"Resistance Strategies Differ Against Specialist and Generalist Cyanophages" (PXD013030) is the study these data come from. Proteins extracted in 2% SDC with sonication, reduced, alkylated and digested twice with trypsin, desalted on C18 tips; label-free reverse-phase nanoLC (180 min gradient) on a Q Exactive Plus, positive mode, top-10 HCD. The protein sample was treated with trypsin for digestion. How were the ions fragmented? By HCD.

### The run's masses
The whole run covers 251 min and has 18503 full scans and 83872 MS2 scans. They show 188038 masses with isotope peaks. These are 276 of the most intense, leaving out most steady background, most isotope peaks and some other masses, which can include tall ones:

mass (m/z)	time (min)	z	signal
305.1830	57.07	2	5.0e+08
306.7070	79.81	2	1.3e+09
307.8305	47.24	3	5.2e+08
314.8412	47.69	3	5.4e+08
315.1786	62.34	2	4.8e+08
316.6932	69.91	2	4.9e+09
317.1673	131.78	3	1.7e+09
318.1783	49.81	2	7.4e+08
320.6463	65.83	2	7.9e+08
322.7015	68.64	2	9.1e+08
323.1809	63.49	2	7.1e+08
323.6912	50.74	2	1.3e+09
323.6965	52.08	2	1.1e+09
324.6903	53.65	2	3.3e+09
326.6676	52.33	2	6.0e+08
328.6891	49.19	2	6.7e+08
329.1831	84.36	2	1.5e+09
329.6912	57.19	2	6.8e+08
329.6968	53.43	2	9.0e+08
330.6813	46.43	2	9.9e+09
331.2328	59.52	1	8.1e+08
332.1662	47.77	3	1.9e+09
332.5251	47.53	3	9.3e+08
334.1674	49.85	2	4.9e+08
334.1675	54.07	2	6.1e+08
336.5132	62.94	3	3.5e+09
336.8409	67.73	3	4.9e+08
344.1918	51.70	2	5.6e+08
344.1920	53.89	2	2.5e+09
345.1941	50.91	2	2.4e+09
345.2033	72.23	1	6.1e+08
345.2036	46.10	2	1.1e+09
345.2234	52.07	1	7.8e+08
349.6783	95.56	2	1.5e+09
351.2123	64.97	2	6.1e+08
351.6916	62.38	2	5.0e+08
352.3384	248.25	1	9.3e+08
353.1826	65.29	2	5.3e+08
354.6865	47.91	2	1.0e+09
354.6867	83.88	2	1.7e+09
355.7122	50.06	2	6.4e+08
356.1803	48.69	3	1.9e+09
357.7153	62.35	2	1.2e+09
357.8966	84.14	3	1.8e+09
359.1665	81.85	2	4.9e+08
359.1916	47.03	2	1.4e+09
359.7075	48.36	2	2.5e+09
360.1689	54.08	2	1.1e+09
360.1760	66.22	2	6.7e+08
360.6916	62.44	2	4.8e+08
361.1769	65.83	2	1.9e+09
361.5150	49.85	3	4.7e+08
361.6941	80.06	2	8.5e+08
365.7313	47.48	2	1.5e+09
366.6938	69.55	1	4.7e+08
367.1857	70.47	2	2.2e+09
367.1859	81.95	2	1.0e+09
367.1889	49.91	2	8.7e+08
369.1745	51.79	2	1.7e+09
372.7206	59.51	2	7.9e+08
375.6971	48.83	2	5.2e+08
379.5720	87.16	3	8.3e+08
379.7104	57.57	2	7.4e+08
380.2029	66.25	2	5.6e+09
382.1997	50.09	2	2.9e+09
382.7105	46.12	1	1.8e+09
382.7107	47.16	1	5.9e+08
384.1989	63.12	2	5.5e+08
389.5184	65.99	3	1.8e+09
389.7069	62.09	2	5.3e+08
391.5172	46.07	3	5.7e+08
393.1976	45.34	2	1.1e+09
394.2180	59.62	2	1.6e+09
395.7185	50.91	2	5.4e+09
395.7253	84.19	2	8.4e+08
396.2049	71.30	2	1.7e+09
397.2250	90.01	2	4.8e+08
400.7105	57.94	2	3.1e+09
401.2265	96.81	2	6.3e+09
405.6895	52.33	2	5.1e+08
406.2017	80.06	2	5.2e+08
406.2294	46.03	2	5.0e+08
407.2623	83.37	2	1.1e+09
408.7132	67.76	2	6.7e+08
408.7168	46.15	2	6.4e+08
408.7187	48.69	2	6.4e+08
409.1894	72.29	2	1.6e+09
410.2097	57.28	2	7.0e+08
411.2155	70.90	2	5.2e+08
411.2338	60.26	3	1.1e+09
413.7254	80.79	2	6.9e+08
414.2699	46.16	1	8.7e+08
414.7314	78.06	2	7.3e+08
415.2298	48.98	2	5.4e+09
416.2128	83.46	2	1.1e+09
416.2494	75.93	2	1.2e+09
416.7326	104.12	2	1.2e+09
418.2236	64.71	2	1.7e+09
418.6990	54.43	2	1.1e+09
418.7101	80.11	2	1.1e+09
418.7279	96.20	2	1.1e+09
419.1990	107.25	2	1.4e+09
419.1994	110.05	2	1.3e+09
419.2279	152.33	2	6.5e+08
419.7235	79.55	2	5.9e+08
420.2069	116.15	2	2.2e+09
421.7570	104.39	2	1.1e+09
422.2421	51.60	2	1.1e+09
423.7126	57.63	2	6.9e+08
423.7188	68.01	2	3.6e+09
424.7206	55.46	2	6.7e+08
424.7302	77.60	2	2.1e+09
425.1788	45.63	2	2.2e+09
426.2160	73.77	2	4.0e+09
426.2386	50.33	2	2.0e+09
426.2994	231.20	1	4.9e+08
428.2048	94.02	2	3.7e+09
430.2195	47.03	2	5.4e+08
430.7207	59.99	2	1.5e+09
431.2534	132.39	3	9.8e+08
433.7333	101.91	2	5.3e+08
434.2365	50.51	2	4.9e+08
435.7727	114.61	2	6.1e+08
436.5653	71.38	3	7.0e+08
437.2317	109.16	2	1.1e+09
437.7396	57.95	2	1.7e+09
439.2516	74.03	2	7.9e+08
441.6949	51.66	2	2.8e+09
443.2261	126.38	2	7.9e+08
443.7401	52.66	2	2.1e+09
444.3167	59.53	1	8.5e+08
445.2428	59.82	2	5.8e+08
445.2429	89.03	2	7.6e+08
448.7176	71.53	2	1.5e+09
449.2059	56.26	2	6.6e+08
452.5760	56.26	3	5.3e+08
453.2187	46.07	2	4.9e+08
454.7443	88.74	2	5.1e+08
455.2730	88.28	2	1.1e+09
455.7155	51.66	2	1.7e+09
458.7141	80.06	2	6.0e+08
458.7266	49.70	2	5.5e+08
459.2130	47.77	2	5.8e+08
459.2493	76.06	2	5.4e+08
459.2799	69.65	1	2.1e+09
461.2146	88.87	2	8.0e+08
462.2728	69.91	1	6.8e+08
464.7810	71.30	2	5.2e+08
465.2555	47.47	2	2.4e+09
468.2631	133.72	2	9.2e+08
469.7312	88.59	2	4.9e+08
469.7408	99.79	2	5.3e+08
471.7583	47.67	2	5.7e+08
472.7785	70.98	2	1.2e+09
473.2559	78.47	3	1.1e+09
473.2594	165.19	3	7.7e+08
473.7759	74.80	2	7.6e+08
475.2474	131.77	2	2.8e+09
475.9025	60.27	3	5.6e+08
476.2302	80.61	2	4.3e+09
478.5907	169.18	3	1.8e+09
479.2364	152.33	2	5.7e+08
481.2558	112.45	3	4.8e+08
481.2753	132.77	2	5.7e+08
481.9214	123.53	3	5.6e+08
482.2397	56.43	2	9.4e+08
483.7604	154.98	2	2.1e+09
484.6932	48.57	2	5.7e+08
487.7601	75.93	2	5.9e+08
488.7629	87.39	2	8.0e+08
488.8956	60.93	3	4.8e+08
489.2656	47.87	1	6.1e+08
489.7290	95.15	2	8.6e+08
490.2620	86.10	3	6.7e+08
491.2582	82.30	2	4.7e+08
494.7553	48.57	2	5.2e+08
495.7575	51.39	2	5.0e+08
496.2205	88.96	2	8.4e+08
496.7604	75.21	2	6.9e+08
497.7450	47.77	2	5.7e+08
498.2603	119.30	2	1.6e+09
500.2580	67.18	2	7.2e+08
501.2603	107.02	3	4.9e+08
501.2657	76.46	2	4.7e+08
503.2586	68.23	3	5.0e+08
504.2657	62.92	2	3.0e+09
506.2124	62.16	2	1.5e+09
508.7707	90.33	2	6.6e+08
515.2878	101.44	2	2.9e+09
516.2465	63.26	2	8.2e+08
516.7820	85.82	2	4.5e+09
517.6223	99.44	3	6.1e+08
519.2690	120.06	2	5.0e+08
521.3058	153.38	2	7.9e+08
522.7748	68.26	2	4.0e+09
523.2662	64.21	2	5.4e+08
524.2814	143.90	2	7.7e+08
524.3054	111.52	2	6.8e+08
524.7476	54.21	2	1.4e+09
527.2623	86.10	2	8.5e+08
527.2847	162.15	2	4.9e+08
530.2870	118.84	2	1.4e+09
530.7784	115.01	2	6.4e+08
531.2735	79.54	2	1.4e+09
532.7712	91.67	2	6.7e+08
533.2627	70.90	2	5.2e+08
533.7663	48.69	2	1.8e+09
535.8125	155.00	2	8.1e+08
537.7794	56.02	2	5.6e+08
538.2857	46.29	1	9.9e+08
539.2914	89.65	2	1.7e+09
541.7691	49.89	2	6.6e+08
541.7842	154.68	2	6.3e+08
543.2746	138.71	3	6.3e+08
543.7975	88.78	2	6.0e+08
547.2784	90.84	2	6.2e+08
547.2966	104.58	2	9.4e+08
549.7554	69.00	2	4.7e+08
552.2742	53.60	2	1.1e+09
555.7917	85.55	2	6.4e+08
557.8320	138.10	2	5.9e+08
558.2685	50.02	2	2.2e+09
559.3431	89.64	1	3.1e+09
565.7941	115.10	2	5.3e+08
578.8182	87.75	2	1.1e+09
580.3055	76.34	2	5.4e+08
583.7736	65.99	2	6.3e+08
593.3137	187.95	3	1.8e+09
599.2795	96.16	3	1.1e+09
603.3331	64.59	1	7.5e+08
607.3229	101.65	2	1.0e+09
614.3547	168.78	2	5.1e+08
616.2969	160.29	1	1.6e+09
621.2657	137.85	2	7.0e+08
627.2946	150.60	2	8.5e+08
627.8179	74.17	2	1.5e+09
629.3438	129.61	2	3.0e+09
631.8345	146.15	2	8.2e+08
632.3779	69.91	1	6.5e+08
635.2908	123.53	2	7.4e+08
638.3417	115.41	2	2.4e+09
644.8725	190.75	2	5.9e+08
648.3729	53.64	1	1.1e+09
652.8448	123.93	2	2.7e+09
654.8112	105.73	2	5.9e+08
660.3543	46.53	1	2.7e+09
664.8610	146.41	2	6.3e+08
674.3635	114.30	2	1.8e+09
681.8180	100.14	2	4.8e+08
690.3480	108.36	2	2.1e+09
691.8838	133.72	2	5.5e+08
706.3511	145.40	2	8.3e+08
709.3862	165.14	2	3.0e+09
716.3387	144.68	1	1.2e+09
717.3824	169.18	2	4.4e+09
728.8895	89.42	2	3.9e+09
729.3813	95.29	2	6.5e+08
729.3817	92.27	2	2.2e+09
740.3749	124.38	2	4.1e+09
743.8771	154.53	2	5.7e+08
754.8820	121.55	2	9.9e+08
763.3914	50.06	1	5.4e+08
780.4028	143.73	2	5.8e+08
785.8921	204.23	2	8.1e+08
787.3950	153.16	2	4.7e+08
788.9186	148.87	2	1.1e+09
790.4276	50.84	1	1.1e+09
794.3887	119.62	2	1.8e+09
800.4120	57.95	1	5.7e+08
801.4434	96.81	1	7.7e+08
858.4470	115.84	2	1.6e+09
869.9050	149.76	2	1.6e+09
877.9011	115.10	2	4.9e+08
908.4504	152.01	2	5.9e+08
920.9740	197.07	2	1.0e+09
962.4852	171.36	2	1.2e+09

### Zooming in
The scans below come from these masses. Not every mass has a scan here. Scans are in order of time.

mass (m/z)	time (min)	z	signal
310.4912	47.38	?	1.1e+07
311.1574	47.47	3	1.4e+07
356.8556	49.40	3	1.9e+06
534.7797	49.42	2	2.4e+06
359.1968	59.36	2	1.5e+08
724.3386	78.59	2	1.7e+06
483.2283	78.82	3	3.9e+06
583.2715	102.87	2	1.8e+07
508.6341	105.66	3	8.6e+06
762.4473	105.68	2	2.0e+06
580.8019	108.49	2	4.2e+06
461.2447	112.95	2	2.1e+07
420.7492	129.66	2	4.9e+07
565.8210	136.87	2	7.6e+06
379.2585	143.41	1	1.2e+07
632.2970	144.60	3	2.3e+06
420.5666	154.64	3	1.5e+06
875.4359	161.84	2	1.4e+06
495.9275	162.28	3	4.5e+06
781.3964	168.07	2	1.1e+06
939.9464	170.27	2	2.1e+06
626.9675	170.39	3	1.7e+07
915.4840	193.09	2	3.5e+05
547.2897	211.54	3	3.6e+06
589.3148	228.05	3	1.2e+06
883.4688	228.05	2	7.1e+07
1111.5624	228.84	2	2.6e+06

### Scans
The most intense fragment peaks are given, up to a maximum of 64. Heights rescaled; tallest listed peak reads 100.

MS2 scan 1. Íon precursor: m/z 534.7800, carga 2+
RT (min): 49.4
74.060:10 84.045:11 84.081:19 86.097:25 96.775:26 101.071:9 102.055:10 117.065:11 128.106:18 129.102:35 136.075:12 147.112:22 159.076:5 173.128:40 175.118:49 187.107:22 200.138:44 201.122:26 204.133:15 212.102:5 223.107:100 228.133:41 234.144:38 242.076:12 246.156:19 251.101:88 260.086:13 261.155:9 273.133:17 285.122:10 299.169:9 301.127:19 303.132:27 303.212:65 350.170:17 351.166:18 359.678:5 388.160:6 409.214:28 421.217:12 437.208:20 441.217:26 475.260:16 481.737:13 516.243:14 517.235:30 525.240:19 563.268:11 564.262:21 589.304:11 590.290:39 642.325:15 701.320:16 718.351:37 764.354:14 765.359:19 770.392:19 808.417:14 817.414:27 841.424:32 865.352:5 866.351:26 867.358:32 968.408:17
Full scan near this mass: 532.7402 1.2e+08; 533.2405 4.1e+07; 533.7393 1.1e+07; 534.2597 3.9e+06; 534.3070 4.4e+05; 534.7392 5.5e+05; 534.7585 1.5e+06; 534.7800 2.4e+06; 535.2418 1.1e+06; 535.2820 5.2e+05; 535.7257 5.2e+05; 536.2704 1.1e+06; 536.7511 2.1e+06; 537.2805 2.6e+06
Peptide: NLAQTTQHR (high)
Annotated peaks: 175.118 [y1 +R] | 642.325 [y5] | 770.392 [y6 +Q] | 841.424 [y7 +A] | 421.217 [y7(2+)] | 228.133 [b2 +NL] | 299.169 [b3 +A] | 409.214 [b4-18] | 200.138 [a2] | 74.060 [imm T] | 84.045 [imm Q-17] | 86.097 [imm L/I] | 101.071 [imm Q]

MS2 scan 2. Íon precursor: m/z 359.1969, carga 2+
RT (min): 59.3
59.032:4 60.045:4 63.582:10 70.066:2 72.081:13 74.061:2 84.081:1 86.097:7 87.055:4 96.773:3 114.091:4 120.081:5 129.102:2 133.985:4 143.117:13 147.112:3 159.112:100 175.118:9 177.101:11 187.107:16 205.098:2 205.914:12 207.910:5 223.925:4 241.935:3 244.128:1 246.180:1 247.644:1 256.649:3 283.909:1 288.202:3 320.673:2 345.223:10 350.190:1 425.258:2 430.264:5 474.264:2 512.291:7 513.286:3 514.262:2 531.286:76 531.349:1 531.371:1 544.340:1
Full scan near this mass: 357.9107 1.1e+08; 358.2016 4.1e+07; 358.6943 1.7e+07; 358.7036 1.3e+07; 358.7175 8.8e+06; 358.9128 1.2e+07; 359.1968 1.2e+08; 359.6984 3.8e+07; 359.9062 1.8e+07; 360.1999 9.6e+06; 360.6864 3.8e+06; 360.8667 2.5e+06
Peptide: SVGEGIR (very high)
Annotated peaks: 175.118 [y1 +R] | 288.202 [y2 +I] | 345.223 [y3 +G] | 474.264 [y4 +E] | 531.286 [y5 +G] | 187.107 [b2 +SV] | 244.128 [b3 +G] | 514.262 [y5-17] | 60.045 [a1] | 159.112 [a2] | 350.190 [precursor-18(2+)] | 72.081 [imm V] | 86.097 [imm L/I]

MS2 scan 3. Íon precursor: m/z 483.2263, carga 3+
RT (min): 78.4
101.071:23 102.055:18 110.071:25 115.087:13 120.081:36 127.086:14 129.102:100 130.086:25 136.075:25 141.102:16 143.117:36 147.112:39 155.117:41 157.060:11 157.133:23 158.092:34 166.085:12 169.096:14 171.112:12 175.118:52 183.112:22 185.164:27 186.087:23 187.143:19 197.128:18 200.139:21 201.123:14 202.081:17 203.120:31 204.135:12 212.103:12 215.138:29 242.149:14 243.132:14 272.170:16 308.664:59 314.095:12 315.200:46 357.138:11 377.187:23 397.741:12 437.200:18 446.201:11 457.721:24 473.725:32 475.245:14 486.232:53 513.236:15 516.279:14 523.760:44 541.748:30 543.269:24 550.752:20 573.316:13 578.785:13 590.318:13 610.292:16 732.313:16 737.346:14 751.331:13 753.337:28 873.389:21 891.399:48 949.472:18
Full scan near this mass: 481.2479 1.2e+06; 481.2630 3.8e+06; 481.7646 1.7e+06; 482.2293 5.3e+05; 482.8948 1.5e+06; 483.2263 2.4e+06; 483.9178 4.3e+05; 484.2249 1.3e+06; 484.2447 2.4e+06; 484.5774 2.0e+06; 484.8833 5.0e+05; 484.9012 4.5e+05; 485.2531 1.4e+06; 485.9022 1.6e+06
Peptide: SNEAPFKEDDPAK (high)
Annotated peaks: 147.112 [y1 +K] | 315.200 [y3 +PA] | 523.760 [y9(2+)] | 202.081 [b2 +SN] | 129.102 [y1-18] | 130.086 [y1-17] | 200.139 [y2-18] | 201.123 [y2-17] | 314.095 [b3-17] | 102.055 [imm E] | 120.081 [imm F]

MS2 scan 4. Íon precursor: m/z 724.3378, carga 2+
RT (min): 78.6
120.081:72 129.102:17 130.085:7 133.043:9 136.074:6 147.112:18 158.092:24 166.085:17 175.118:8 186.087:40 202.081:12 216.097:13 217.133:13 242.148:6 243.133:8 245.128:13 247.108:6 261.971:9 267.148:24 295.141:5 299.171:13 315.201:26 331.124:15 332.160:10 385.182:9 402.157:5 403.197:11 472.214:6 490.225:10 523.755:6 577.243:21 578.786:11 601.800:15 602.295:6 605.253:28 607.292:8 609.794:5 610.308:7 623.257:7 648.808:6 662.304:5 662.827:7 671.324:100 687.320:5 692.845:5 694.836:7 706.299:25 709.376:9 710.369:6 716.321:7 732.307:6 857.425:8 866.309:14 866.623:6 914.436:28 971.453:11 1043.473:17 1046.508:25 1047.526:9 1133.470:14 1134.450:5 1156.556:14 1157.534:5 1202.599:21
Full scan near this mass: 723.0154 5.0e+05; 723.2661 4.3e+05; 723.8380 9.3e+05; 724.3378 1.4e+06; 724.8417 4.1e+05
Same neutral mass as scan 3, in a different charge state and at about the same time. Recurring here: that scan's b2, y1, y3 and y9(2+).
Peptide: SNEAPFKEDDPAK (high)
Annotated peaks: 147.112 [y1 +K] | 315.201 [y3 +PA] | 1046.508 [y9] | 523.755 [y9(2+)] | 202.081 [b2 +SN] | 331.124 [b3 +E] | 402.157 [b4 +A] | 1133.470 [b10] | 129.102 [y1-18] | 130.085 [y1-17] | 120.081 [imm F]

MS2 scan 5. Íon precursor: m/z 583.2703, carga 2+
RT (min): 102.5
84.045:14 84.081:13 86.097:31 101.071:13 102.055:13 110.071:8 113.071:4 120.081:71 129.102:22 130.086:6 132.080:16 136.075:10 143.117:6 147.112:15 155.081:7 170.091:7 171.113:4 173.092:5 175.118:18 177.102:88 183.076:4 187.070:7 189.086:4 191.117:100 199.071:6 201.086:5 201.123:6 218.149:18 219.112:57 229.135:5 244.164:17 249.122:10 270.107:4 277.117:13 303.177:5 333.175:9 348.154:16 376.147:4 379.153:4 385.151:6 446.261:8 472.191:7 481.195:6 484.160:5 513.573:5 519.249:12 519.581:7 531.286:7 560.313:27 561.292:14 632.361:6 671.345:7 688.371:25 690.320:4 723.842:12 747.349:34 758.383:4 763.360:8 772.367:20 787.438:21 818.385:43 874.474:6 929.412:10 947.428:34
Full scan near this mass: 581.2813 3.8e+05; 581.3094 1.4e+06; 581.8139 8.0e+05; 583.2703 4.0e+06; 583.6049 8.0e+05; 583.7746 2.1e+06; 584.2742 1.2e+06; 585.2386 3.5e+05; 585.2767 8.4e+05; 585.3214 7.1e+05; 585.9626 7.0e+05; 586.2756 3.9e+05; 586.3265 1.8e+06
Peptide: AFEAGEDLDAK (very high)
Annotated peaks: 147.112 [y1 +K] | 218.149 [y2 +A] | 333.175 [y3 +D] | 446.261 [y4 +L] | 747.349 [y7 +GED] | 818.385 [y8 +A] | 947.428 [y9 +E] | 219.112 [b2 +AF] | 348.154 [b3 +E] | 129.102 [y1-18] | 130.086 [y1-17] | 201.123 [y2-17] | 929.412 [y9-18] | 191.117 [a2] | 173.092 [int(EA-28)] | 183.076 [int(EA-18)] | 187.070 [int(GE)] | 201.086 [int(EA)] | 249.122 [int(FE-28)] | 277.117 [int(FE)] | 84.045 [imm E-18] | 84.081 [imm K-17] | 86.097 [imm L/I] | 102.055 [imm E] | 120.081 [imm F]

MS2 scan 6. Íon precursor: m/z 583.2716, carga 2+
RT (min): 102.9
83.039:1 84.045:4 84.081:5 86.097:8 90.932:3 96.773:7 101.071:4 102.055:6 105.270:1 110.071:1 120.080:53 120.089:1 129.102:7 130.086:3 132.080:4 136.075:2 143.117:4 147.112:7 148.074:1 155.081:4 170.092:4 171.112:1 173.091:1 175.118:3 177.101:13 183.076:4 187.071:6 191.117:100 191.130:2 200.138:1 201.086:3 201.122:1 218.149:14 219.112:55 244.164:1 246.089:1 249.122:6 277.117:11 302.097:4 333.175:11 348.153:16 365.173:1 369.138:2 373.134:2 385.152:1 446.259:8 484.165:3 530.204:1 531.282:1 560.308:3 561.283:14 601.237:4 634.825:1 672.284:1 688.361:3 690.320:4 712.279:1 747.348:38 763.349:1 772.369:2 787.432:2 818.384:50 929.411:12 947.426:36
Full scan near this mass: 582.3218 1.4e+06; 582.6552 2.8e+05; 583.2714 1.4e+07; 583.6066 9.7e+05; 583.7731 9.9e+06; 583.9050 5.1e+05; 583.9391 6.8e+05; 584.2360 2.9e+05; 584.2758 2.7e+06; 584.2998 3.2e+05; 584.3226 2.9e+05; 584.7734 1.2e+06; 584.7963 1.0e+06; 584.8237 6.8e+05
The same precursor as scan 5 and at about the same time. Shared peaks include scan 5's b3, y1, y2, y3, y4, y7, y8 and y9.
Peptide: AFEAGEDLDAK (very high)
Annotated peaks: 147.112 [y1 +K] | 218.149 [y2 +A] | 333.175 [y3 +D] | 446.259 [y4 +L] | 561.283 [y5 +D] | 690.320 [y6 +E] | 747.348 [y7 +G] | 818.384 [y8 +A] | 947.426 [y9 +E] | 219.112 [b2 +AF] | 348.153 [b3 +E] | 129.102 [y1-18] | 130.086 [y1-17] | 200.138 [y2-18] | 201.122 [y2-17] | 365.173 [y7-18(2+)] | 929.411 [y9-18] | 191.117 [a2] | 173.091 [int(EA-28)] | 183.076 [int(EA-18)] | 187.071 [int(GE)] | 201.086 [int(EA)] | 249.122 [int(FE-28)] | 277.117 [int(FE)] | 302.097 [int(GED)] | 373.134 [int(AGED)] | 84.045 [imm E-18] | 84.081 [imm K-17] | 86.097 [imm L/I] | 102.055 [imm E] | 120.080 [imm F]

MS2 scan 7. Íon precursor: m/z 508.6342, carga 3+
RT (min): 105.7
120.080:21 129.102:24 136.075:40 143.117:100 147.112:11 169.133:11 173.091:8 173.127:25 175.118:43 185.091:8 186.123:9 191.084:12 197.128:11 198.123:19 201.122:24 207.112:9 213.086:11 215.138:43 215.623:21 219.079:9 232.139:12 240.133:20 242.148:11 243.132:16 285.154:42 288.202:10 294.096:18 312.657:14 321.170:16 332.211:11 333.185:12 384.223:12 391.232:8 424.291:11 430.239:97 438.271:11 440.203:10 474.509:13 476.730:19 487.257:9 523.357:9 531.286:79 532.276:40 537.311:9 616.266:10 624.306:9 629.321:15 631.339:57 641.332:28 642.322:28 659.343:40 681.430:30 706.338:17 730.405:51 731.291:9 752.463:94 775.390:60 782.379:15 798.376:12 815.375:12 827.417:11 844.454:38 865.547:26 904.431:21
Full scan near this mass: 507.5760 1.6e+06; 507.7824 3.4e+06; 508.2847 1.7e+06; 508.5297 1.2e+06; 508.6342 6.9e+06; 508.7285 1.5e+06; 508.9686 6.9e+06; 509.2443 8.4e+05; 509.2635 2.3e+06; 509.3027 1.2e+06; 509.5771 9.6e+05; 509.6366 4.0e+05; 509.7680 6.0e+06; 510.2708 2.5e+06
Peptide: KPVVVTGALQTPTGR (very high)
Annotated peaks: 175.118 [y1 +R] | 232.139 [y2 +G] | 333.185 [y3 +T] | 430.239 [y4 +P] | 215.623 [y4(2+)] | 531.286 [y5 +T] | 659.343 [y6 +Q] | 424.291 [b4] | 523.357 [b5 +V] | 681.430 [b7 +TG] | 752.463 [b8 +A] | 865.547 [b9 +L] | 207.112 [y4-17(2+)] | 641.332 [y6-18] | 642.322 [y6-17] | 321.170 [y6-18(2+)] | 332.211 [b7-18(2+)] | 242.148 [int(GAL)]

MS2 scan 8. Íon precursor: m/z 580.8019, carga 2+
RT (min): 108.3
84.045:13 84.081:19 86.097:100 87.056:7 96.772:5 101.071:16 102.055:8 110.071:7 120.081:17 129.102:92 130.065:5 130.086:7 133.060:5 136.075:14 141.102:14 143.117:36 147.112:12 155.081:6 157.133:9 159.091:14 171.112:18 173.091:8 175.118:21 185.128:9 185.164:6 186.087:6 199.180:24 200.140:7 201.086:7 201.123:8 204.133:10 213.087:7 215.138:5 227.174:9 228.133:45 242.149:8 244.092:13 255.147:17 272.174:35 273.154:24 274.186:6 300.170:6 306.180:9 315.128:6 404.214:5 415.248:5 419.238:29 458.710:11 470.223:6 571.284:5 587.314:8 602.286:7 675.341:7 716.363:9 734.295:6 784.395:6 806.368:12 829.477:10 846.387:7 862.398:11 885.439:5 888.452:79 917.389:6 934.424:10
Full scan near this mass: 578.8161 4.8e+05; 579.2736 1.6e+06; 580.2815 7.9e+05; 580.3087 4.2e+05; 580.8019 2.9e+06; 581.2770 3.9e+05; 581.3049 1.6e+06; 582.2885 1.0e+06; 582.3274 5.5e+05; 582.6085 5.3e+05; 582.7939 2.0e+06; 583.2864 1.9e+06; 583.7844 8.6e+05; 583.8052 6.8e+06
Peptide: LLQC(cam)ELAEGK (moderate)
Annotated peaks: 147.112 [y1 +K] | 204.133 [y2 +G] | 404.214 [y4 +AE] | 806.368 [y7 +C(cam)EL] | 934.424 [y8 +Q] | 227.174 [b2 +LL] | 129.102 [y1-18] | 130.086 [y1-17] | 458.710 [y8-18(2+)] | 199.180 [a2] | 84.045 [imm E-18] | 84.081 [imm K-17] | 86.097 [imm L/I] | 101.071 [imm Q] | 102.055 [imm E]

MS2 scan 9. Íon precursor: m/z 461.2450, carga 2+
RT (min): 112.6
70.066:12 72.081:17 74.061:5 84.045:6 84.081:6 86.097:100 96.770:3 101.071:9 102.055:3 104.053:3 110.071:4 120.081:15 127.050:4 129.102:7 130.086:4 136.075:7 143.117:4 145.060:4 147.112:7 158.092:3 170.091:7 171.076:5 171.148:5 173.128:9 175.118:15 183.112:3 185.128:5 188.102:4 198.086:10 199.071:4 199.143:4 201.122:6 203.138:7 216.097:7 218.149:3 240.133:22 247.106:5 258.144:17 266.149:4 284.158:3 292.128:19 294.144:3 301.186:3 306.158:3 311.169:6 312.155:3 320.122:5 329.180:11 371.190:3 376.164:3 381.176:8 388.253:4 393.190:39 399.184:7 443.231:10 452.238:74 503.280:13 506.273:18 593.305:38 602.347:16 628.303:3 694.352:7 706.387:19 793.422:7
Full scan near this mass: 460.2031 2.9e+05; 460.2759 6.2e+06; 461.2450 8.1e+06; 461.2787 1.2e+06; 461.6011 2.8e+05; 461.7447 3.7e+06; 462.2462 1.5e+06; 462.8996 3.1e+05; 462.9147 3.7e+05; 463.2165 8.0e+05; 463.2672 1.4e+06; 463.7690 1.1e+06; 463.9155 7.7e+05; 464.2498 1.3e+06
Peptide: QSLSISMR (very high)
Annotated peaks: 175.118 [y1 +R] | 306.158 [y2 +M] | 393.190 [y3 +S] | 506.273 [y4 +I] | 593.305 [y5 +S] | 706.387 [y6 +L] | 793.422 [y7 +S] | 216.097 [b2 +QS] | 329.180 [b3 +L] | 158.092 [y1-17] | 376.164 [y3-17] | 198.086 [b2-18] | 199.071 [b2-17] | 311.169 [b3-18] | 312.155 [b3-17] | 399.184 [b4-17] | 101.071 [a1] | 188.102 [a2] | 301.186 [a3] | 452.238 [precursor-18(2+)] | 173.128 [int(SL-28)] | 183.112 [int(SL-18)] | 201.122 [int(SL)] | 84.045 [imm Q-17] | 86.097 [imm L/I] | 104.053 [imm M]

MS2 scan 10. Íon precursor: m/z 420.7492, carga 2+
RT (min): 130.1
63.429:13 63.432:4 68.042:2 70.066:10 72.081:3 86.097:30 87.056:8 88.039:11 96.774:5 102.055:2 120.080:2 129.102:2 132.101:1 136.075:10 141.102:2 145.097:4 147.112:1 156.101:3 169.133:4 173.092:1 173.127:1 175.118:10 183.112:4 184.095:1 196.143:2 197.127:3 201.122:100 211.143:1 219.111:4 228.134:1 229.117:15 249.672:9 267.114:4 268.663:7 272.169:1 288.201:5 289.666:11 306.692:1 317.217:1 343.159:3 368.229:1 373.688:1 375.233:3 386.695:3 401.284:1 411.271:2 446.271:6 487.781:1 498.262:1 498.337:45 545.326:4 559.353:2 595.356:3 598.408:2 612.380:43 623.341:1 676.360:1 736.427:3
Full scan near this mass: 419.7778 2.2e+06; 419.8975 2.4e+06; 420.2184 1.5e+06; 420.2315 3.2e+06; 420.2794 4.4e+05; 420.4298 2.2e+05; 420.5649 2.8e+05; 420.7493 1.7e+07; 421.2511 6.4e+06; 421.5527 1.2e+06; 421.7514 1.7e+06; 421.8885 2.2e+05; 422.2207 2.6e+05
Peptide: DINPLLR (high)
Annotated peaks: 175.118 [y1 +R] | 288.201 [y2 +L] | 401.284 [y3 +L] | 498.337 [y4 +P] | 249.672 [y4(2+)] | 612.380 [y5 +N] | 306.692 [y5(2+)] | 229.117 [b2 +DI] | 343.159 [b3 +N] | 595.356 [y5-17] | 88.039 [a1] | 201.122 [a2] | 211.143 [int(PL)] | 228.134 [int(IN)] | 70.066 [imm P] | 86.097 [imm L/I] | 87.056 [imm N]

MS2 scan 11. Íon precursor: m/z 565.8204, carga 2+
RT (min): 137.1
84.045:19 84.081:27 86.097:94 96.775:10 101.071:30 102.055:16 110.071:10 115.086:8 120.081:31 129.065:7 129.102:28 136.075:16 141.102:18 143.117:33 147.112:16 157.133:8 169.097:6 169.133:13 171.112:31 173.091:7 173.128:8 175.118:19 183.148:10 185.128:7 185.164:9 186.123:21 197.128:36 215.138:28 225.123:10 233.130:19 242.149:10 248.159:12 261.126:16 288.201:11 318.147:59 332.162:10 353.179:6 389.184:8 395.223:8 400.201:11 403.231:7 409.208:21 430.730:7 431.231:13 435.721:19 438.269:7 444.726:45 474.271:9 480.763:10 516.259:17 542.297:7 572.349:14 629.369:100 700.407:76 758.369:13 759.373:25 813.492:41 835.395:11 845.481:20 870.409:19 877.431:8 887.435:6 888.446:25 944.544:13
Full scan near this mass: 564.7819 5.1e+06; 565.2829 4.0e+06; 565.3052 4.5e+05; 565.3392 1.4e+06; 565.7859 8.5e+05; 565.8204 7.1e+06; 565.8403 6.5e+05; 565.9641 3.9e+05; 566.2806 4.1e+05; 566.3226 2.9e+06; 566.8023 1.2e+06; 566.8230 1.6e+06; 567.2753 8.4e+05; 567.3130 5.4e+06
Peptide: GIM(ox)LAGGGALVR (very high)
Annotated peaks: 175.118 [y1 +R] | 572.349 [y6] | 629.369 [y7 +G] | 700.407 [y8 +A] | 813.492 [y9 +L] | 480.763 [y10(2+) +M(ox)] | 171.112 [b2 +GI] | 318.147 [b3 +M(ox)] | 431.231 [b4 +L] | 438.269 [b5-64] | 143.117 [a2] | 242.149 [int(LAG)] | 332.162 [int(M(ox)LA)] | 389.184 [int(M(ox)LAG)] | 86.097 [imm L/I]

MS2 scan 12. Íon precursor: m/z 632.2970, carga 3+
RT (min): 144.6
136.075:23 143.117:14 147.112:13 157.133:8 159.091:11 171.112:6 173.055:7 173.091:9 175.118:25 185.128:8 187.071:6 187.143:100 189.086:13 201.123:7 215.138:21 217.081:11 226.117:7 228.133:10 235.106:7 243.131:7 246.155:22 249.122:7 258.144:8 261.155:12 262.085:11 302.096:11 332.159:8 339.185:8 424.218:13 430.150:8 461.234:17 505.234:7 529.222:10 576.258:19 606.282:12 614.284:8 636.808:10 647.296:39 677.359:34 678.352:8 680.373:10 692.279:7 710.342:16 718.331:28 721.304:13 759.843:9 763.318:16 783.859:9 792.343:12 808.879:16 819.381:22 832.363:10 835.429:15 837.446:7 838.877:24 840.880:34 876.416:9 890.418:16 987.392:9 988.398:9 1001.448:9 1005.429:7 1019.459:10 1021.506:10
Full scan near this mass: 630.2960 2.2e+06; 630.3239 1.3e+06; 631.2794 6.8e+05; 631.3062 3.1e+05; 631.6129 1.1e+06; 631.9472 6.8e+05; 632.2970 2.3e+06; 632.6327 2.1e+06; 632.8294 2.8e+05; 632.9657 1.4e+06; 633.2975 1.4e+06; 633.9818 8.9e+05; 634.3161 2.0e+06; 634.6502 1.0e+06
Peptide: unidentified

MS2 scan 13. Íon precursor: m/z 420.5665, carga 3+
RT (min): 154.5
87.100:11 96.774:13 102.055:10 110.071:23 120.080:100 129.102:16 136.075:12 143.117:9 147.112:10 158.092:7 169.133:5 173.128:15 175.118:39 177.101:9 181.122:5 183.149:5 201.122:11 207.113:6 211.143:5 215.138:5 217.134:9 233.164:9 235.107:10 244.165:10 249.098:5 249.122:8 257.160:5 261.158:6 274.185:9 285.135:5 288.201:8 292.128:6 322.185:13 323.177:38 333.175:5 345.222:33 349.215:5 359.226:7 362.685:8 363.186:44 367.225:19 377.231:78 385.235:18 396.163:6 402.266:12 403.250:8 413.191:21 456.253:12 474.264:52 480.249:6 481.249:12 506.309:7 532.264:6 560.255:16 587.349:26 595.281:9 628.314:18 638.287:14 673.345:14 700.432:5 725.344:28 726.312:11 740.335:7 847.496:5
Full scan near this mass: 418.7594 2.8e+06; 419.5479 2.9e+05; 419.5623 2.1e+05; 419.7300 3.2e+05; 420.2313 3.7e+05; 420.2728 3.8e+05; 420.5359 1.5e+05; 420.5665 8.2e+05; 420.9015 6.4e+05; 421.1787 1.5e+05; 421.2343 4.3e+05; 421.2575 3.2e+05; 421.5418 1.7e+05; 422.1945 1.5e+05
Peptide: FQHFLLEAVR (very high)
Annotated peaks: 175.118 [y1 +R] | 274.185 [y2 +V] | 345.222 [y3 +A] | 474.264 [y4 +E] | 587.349 [y5 +L] | 700.432 [y6 +L] | 847.496 [y7 +F] | 413.191 [b3 +FQH] | 560.255 [b4 +F] | 673.345 [b5 +L] | 158.092 [y1-17] | 257.160 [y2-17] | 456.253 [y4-18] | 396.163 [b3-17] | 532.264 [a4] | 102.055 [imm E] | 110.071 [imm H] | 120.080 [imm F]

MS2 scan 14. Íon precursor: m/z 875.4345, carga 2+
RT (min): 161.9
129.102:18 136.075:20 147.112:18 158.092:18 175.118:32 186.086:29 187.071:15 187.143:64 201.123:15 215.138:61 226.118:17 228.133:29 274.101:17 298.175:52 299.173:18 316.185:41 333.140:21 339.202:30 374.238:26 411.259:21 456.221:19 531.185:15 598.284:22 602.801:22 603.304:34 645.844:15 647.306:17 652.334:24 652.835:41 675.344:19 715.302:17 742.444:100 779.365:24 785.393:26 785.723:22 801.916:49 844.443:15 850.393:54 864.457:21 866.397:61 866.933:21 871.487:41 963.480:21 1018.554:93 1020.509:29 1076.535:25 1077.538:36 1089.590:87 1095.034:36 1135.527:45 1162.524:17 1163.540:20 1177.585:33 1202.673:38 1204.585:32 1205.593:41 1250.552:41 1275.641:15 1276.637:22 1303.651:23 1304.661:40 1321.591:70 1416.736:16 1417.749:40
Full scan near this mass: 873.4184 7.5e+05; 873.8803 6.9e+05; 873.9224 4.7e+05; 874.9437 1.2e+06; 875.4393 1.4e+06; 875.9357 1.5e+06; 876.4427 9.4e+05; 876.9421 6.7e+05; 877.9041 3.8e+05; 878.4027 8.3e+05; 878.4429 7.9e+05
Peptide: TLTIADN(deam)GIGMTADEVK (very high)
Annotated peaks: 147.112 [y1 +K] | 850.393 [y8] | 963.480 [y9 +I] | 1020.509 [y10 +G] | 1135.527 [y11 +N(deam)] | 1250.552 [y12 +D] | 1321.591 [y13 +A] | 215.138 [b2 +TL] | 316.185 [b3 +T] | 129.102 [y1-18] | 298.175 [b3-18] | 411.259 [b4-18] | 187.143 [a2] | 228.133 [int(GIG)]

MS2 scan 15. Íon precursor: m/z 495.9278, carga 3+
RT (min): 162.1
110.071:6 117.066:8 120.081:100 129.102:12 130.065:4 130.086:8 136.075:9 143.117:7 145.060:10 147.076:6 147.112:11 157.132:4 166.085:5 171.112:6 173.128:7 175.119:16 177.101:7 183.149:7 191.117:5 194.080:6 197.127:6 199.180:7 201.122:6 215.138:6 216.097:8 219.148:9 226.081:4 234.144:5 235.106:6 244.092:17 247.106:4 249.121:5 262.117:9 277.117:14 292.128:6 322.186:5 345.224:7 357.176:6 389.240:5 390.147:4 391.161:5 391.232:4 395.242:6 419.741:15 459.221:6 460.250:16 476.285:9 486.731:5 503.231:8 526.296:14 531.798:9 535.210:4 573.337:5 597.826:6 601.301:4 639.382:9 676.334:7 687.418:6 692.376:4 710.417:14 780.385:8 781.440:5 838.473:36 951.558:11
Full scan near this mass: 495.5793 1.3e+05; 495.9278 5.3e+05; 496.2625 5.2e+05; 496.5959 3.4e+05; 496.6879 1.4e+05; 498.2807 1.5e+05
Peptide: SGFNELGAAIHLEK (very high)
Annotated peaks: 147.112 [y1 +K] | 389.240 [y3 +LE] | 526.296 [y4 +H] | 639.382 [y5 +I] | 710.417 [y6 +A] | 391.232 [y7(2+) +A] | 838.473 [y8 +G] | 419.741 [y8(2+)] | 951.558 [y9 +L] | 476.285 [y9(2+)] | 597.826 [y11(2+) +NE] | 145.060 [b2 +SG] | 292.128 [b3 +F] | 535.210 [b5 +NE] | 129.102 [y1-18] | 130.086 [y1-17] | 531.798 [y10-18(2+)] | 117.066 [a2] | 143.117 [int(LG-28)] | 171.112 [int(LG)] | 216.097 [int(NE-28)] | 226.081 [int(NE-18)] | 244.092 [int(NE)] | 262.117 [int(FN)] | 322.186 [int(AIH)] | 357.176 [int(NEL)] | 391.161 [int(FNE)] | 110.071 [imm H] | 120.081 [imm F]

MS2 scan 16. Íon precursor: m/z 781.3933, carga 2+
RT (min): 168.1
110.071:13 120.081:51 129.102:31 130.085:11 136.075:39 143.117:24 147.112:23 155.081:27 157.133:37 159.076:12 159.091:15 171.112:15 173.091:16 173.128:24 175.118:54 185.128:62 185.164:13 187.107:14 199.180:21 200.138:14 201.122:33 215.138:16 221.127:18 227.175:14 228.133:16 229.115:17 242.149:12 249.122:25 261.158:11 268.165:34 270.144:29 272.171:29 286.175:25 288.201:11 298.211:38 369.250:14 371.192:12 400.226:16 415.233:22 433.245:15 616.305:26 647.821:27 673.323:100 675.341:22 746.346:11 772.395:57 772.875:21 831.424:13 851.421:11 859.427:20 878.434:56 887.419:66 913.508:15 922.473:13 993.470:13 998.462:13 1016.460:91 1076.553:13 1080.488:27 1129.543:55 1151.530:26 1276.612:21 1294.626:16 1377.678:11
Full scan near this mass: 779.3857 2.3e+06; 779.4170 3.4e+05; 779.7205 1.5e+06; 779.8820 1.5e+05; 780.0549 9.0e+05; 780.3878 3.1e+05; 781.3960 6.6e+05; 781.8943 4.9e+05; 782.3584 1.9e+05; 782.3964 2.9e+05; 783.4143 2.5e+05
Peptide: LATFLEDVGSEQPR (very high)
Annotated peaks: 175.118 [y1 +R] | 272.171 [y2 +P] | 400.226 [y3 +Q] | 616.305 [y5 +SE] | 673.323 [y6 +G] | 772.395 [y7 +V] | 887.419 [y8 +D] | 1016.460 [y9 +E] | 1129.543 [y10 +L] | 1276.612 [y11 +F] | 185.128 [b2 +LA] | 286.175 [b3 +T] | 433.245 [b4 +F] | 268.165 [b3-18] | 415.233 [b4-18] | 157.133 [a2] | 772.875 [precursor-17(2+)] | 155.081 [int(AT-18)] | 173.091 [int(AT)] | 221.127 [int(TF-28)] | 249.122 [int(TF)] | 261.158 [int(FL)] | 120.081 [imm F]

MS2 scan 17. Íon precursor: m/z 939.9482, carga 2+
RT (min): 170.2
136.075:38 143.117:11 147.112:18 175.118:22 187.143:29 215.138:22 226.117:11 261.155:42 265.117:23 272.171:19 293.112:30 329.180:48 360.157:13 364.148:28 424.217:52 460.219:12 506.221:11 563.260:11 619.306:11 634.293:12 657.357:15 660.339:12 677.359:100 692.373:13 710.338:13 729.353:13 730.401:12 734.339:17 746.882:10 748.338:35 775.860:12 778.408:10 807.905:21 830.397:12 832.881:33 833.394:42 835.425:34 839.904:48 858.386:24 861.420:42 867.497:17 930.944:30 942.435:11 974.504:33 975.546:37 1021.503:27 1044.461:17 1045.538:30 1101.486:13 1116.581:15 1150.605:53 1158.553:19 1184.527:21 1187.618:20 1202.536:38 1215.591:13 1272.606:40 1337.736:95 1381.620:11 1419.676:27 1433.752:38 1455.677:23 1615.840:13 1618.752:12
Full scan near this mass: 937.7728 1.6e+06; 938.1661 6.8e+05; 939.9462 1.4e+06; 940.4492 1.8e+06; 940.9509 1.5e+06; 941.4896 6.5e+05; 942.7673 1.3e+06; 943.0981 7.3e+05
Peptide: TLNMFGGHWGTPGVYNK (very high)
Annotated peaks: 147.112 [y1 +K] | 261.155 [y2 +N] | 424.217 [y3 +Y] | 677.359 [y6 +PGV] | 778.408 [y7 +T] | 835.425 [y8 +G] | 1021.503 [y9 +W] | 1158.553 [y10 +H] | 1215.591 [y11 +G] | 1272.606 [y12 +G] | 1419.676 [y13 +F] | 710.338 [y13(2+)] | 775.860 [y14(2+) +M] | 832.881 [y15(2+) +N] | 215.138 [b2 +TL] | 329.180 [b3 +N] | 460.219 [b4 +M] | 858.386 [b8] | 1044.461 [b9 +W] | 1101.486 [b10 +G] | 1202.536 [b11 +T] | 1455.677 [b14 +PGV] | 1618.752 [b15 +Y] | 1184.527 [b11-18] | 187.143 [a2] | 830.397 [a8] | 930.944 [precursor-18(2+)] | 136.075 [imm Y]

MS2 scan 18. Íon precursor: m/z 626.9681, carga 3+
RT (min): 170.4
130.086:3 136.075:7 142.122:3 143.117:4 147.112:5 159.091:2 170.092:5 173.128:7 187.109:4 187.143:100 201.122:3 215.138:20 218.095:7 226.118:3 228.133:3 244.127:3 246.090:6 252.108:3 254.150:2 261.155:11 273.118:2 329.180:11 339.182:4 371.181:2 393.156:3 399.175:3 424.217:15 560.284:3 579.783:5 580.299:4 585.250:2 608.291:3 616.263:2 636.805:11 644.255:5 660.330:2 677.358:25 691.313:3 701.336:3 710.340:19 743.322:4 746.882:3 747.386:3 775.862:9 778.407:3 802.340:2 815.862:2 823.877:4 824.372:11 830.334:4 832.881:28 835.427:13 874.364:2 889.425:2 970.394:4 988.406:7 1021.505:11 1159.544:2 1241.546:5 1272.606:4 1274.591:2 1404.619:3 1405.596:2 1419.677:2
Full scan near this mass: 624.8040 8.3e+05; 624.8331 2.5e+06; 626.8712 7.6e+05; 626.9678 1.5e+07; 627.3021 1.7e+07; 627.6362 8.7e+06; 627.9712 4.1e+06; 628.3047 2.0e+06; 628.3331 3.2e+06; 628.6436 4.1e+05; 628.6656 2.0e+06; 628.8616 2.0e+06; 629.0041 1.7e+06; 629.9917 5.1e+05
Same neutral mass as scan 17, at another charge and at about the same time. Shared peaks include that scan's y7, y8, y9, y12, y13, y13(2+), y14(2+) and y15(2+).
Peptide: TLNMFGGHWGTPGVYNK (very high)
Annotated peaks: 147.112 [y1 +K] | 261.155 [y2 +N] | 424.217 [y3 +Y] | 677.358 [y6 +PGV] | 339.182 [y6(2+)] | 778.407 [y7 +T] | 835.427 [y8 +G] | 1021.505 [y9 +W] | 579.783 [y10(2+) +H] | 608.291 [y11(2+) +G] | 1272.606 [y12 +G] | 636.805 [y12(2+)] | 1419.677 [y13 +F] | 710.340 [y13(2+)] | 775.862 [y14(2+) +M] | 832.881 [y15(2+) +N] | 889.425 [y16(2+) +L] | 215.138 [b2 +TL] | 329.180 [b3 +N] | 130.086 [y1-17] | 244.127 [y2-17] | 660.330 [y6-17] | 701.336 [y13-18(2+)] | 823.877 [y15-18(2+)] | 824.372 [y15-17(2+)] | 187.143 [a2] | 218.095 [int(NM-28)] | 228.133 [int(LN)] | 246.090 [int(NM)] | 252.108 [int(GGH)] | 254.150 [int(PGV)] | 393.156 [int(NMF)] | 399.175 [int(FGGH)] | 136.075 [imm Y] | 159.091 [imm W]

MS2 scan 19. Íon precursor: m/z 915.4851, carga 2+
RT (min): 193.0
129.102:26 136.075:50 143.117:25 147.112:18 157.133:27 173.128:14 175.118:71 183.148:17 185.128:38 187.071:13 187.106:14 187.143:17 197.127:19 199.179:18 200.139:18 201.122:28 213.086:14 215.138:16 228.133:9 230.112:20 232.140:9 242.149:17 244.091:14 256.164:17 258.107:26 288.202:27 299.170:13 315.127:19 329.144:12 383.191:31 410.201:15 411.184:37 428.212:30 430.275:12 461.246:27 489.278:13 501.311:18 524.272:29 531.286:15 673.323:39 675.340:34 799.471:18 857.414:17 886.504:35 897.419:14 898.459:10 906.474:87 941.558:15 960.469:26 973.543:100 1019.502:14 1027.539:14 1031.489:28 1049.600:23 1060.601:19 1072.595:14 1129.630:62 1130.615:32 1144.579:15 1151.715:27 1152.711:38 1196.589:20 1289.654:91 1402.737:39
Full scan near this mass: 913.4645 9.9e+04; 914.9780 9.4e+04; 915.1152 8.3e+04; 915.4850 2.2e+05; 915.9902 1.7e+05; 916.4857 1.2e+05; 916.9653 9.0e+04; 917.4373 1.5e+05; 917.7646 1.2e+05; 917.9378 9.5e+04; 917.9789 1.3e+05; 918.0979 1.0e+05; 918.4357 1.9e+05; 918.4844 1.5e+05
Peptide: QEGLLC(cam)GVSSGAAVAAALR (high)
Annotated peaks: 175.118 [y1 +R] | 288.202 [y2 +L] | 430.275 [y4 +AA] | 501.311 [y5 +A] | 799.471 [y9] | 886.504 [y10 +S] | 973.543 [y11 +S] | 1072.595 [y12 +V] | 1129.630 [y13 +G] | 1289.654 [y14 +C(cam)] | 1402.737 [y15 +L] | 258.107 [b2 +QE] | 315.127 [b3 +G] | 428.212 [b4 +L] | 857.414 [b8] | 1031.489 [b10 +SS] | 410.201 [b4-18] | 411.184 [b4-17] | 524.272 [b5-17] | 230.112 [a2] | 906.474 [precursor-18(2+)] | 157.133 [int(AL-28)] | 185.128 [int(AL)] | 187.071 [int(EG)] | 187.106 [int(VS)] | 242.149 [int(AAV)] | 256.164 [int(AAL)] | 299.170 [int(GAAV)]

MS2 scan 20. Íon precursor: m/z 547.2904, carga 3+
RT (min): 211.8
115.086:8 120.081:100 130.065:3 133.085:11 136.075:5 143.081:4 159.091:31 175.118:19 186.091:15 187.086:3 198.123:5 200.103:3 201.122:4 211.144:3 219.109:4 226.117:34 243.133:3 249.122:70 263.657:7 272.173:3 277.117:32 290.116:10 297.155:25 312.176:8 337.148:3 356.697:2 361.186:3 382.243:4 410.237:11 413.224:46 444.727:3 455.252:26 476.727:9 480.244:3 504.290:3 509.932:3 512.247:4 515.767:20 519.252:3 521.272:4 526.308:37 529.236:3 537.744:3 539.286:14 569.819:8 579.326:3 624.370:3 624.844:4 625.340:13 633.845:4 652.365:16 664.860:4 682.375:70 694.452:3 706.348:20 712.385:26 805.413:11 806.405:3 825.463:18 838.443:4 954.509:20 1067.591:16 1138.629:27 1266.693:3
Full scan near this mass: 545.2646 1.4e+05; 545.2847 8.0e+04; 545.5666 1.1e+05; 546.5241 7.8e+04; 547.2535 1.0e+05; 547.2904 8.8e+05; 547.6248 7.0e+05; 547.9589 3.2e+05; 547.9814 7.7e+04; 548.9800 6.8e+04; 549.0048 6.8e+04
Peptide: FEPQALELWITHR (very high)
Annotated peaks: 175.118 [y1 +R] | 312.176 [y2 +H] | 413.224 [y3 +T] | 526.308 [y4 +I] | 263.657 [y4(2+)] | 712.385 [y5 +W] | 356.697 [y5(2+)] | 825.463 [y6 +L] | 954.509 [y7 +E] | 1067.591 [y8 +L] | 1138.629 [y9 +A] | 569.819 [y9(2+)] | 1266.693 [y10 +Q] | 633.845 [y10(2+)] | 682.375 [y11(2+) +P] | 455.252 [y11(3+)] | 277.117 [b2 +FE] | 624.844 [y10-18(2+)] | 625.340 [y10-17(2+)] | 249.122 [a2] | 198.123 [int(PQ-28)] | 200.103 [int(QA)] | 226.117 [int(PQ)] | 243.133 [int(LE)] | 297.155 [int(PQA)] | 410.237 [int(PQAL)] | 652.365 [int(PQALEL)] | 120.081 [imm F] | 159.091 [imm W]

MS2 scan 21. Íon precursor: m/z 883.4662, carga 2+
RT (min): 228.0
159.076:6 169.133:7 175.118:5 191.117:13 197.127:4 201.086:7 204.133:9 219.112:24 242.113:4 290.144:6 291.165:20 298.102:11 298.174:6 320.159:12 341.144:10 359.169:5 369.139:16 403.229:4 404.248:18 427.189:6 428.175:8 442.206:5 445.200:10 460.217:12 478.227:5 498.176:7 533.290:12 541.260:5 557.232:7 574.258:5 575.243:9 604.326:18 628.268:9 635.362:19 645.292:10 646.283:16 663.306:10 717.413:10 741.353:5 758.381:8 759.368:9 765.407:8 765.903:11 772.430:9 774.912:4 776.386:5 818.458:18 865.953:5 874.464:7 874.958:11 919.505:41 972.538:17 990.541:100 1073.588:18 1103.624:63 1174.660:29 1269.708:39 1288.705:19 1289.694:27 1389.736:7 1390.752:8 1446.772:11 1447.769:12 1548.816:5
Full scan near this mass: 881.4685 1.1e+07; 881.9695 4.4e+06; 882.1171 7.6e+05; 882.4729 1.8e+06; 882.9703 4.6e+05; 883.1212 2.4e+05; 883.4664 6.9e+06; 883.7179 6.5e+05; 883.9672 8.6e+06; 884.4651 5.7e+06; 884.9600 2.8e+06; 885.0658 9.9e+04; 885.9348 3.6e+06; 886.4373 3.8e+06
Peptide: FATGTNAIATTLAELSGK (very high)
Annotated peaks: 204.133 [y2 +GK] | 291.165 [y3 +S] | 404.248 [y4 +L] | 533.290 [y5 +E] | 604.326 [y6 +A] | 717.413 [y7 +L] | 818.458 [y8 +T] | 919.505 [y9 +T] | 990.541 [y10 +A] | 1103.624 [y11 +I] | 1174.660 [y12 +A] | 1288.705 [y13 +N] | 1446.772 [y15 +GT] | 219.112 [b2 +FA] | 320.159 [b3 +T] | 478.227 [b5 +GT] | 663.306 [b7 +NA] | 776.386 [b8 +I] | 972.538 [y10-18] | 765.407 [y16-18(2+)] | 765.903 [y16-17(2+)] | 359.169 [b4-18] | 460.217 [b5-18] | 574.258 [b6-18] | 575.243 [b6-17] | 645.292 [b7-18] | 646.283 [b7-17] | 758.381 [b8-18] | 759.368 [b8-17] | 191.117 [a2] | 874.464 [precursor-18(2+)] | 874.958 [precursor-17(2+)] | 159.076 [int(TG)] | 201.086 [int(AE)] | 1447.769 [y15 M+1]

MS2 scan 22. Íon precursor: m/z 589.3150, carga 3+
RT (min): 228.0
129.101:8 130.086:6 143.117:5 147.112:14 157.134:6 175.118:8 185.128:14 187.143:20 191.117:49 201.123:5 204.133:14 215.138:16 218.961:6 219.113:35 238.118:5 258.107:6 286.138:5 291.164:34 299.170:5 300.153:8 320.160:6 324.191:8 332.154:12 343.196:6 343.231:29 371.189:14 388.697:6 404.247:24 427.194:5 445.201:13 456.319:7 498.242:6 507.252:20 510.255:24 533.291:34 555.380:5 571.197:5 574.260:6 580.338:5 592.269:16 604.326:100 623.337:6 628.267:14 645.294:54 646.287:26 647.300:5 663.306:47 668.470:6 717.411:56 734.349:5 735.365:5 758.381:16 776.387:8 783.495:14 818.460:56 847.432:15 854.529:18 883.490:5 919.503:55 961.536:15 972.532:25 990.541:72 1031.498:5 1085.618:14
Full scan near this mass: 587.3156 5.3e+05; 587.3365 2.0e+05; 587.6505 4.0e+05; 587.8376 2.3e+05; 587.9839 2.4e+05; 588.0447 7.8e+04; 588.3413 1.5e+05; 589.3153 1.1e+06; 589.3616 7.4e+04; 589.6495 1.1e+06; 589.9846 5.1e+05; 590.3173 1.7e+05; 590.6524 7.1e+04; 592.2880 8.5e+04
The same neutral mass as scan 21, in a different charge state and at about the same time. Recurring here: scan 21's y3, y4, y5, y6, y7, y8, y9 and y10.
Peptide: FATGTNAIATTLAELSGK (very high)
Annotated peaks: 147.112 [y1 +K] | 204.133 [y2 +G] | 291.164 [y3 +S] | 404.247 [y4 +L] | 533.291 [y5 +E] | 604.326 [y6 +A] | 717.411 [y7 +L] | 818.460 [y8 +T] | 919.503 [y9 +T] | 990.541 [y10 +A] | 219.113 [b2 +FA] | 320.160 [b3 +T] | 592.269 [b6 +GTN] | 663.306 [b7 +A] | 776.387 [b8 +I] | 847.432 [b9 +A] | 129.101 [y1-18] | 130.086 [y1-17] | 972.532 [y10-18] | 1085.618 [y11-18] | 574.260 [b6-18] | 645.294 [b7-18] | 646.287 [b7-17] | 758.381 [b8-18] | 1031.498 [b11-18] | 191.117 [a2] | 157.134 [int(AI-28)] | 185.128 [int(AI)] | 187.143 [int(TL-28)] | 201.123 [int(LS)] | 215.138 [int(TL)] | 299.170 [int(NAI)]

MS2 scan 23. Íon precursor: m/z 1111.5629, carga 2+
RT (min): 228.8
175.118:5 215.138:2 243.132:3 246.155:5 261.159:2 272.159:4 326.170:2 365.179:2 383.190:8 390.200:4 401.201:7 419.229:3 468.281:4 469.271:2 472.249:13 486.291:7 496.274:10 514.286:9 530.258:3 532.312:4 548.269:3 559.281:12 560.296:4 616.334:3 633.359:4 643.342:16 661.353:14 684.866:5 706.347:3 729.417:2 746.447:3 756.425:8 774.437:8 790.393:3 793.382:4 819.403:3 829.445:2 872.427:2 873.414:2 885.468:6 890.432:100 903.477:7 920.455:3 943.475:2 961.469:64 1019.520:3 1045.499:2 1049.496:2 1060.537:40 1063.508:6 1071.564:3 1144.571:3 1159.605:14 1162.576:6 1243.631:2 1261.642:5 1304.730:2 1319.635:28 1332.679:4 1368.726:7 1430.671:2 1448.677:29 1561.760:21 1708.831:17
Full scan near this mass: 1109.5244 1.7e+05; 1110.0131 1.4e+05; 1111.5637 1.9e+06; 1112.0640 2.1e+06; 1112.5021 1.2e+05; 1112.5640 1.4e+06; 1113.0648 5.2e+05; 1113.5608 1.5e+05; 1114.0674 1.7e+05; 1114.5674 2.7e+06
Peptide: ELTGLFLEC(cam)VVAPSFSPEAR (very high)
Annotated peaks: 175.118 [y1 +R] | 246.155 [y2 +A] | 472.249 [y4 +PE] | 559.281 [y5 +S] | 706.347 [y6 +F] | 793.382 [y7 +S] | 890.432 [y8 +P] | 961.469 [y9 +A] | 1060.537 [y10 +V] | 1159.605 [y11 +V] | 1319.635 [y12 +C(cam)] | 1448.677 [y13 +E] | 1561.760 [y14 +L] | 1708.831 [y15 +F] | 243.132 [b2 +EL] | 401.201 [b4 +TG] | 514.286 [b5 +L] | 661.353 [b6 +F] | 774.437 [b7 +L] | 903.477 [b8 +E] | 1063.508 [b9 +C(cam)] | 1162.576 [b10 +V] | 1261.642 [b11 +V] | 1332.679 [b12 +A] | 872.427 [y8-18] | 1430.671 [y13-18] | 326.170 [b3-18] | 383.190 [b4-18] | 496.274 [b5-18] | 643.342 [b6-18] | 756.425 [b7-18] | 885.468 [b8-18] | 1045.499 [b9-18] | 1144.571 [b10-18] | 1243.631 [b11-18] | 215.138 [a2] | 486.291 [a5] | 633.359 [a6] | 261.159 [int(LF)] | 272.159 [int(LTG)] | 390.200 [int(FLE)] | 419.229 [int(TGLF)]

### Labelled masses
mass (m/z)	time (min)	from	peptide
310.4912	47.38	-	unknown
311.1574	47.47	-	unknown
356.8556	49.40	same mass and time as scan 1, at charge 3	NLAQTTQHR
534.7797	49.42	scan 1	NLAQTTQHR
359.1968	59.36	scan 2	SVGEGIR
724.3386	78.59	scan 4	SNEAPFKEDDPAK
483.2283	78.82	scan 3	SNEAPFKEDDPAK
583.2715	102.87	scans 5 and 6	AFEAGEDLDAK
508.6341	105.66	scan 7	KPVVVTGALQTPTGR
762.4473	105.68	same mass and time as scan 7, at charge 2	KPVVVTGALQTPTGR
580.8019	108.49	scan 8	LLQC(cam)ELAEGK (uncertain)
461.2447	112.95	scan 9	QSLSISMR
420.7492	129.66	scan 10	DINPLLR
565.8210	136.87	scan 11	GIM(ox)LAGGGALVR
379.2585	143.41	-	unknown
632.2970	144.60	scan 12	unknown
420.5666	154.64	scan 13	FQHFLLEAVR
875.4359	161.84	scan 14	TLTIADN(deam)GIGMTADEVK
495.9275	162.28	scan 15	SGFNELGAAIHLEK
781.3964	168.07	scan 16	LATFLEDVGSEQPR
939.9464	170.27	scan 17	TLNMFGGHWGTPGVYNK
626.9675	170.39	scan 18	TLNMFGGHWGTPGVYNK
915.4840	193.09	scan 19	QEGLLC(cam)GVSSGAAVAAALR
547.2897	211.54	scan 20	FEPQALELWITHR
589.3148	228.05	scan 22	FATGTNAIATTLAELSGK
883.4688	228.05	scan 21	FATGTNAIATTLAELSGK
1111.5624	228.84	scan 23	ELTGLFLEC(cam)VVAPSFSPEAR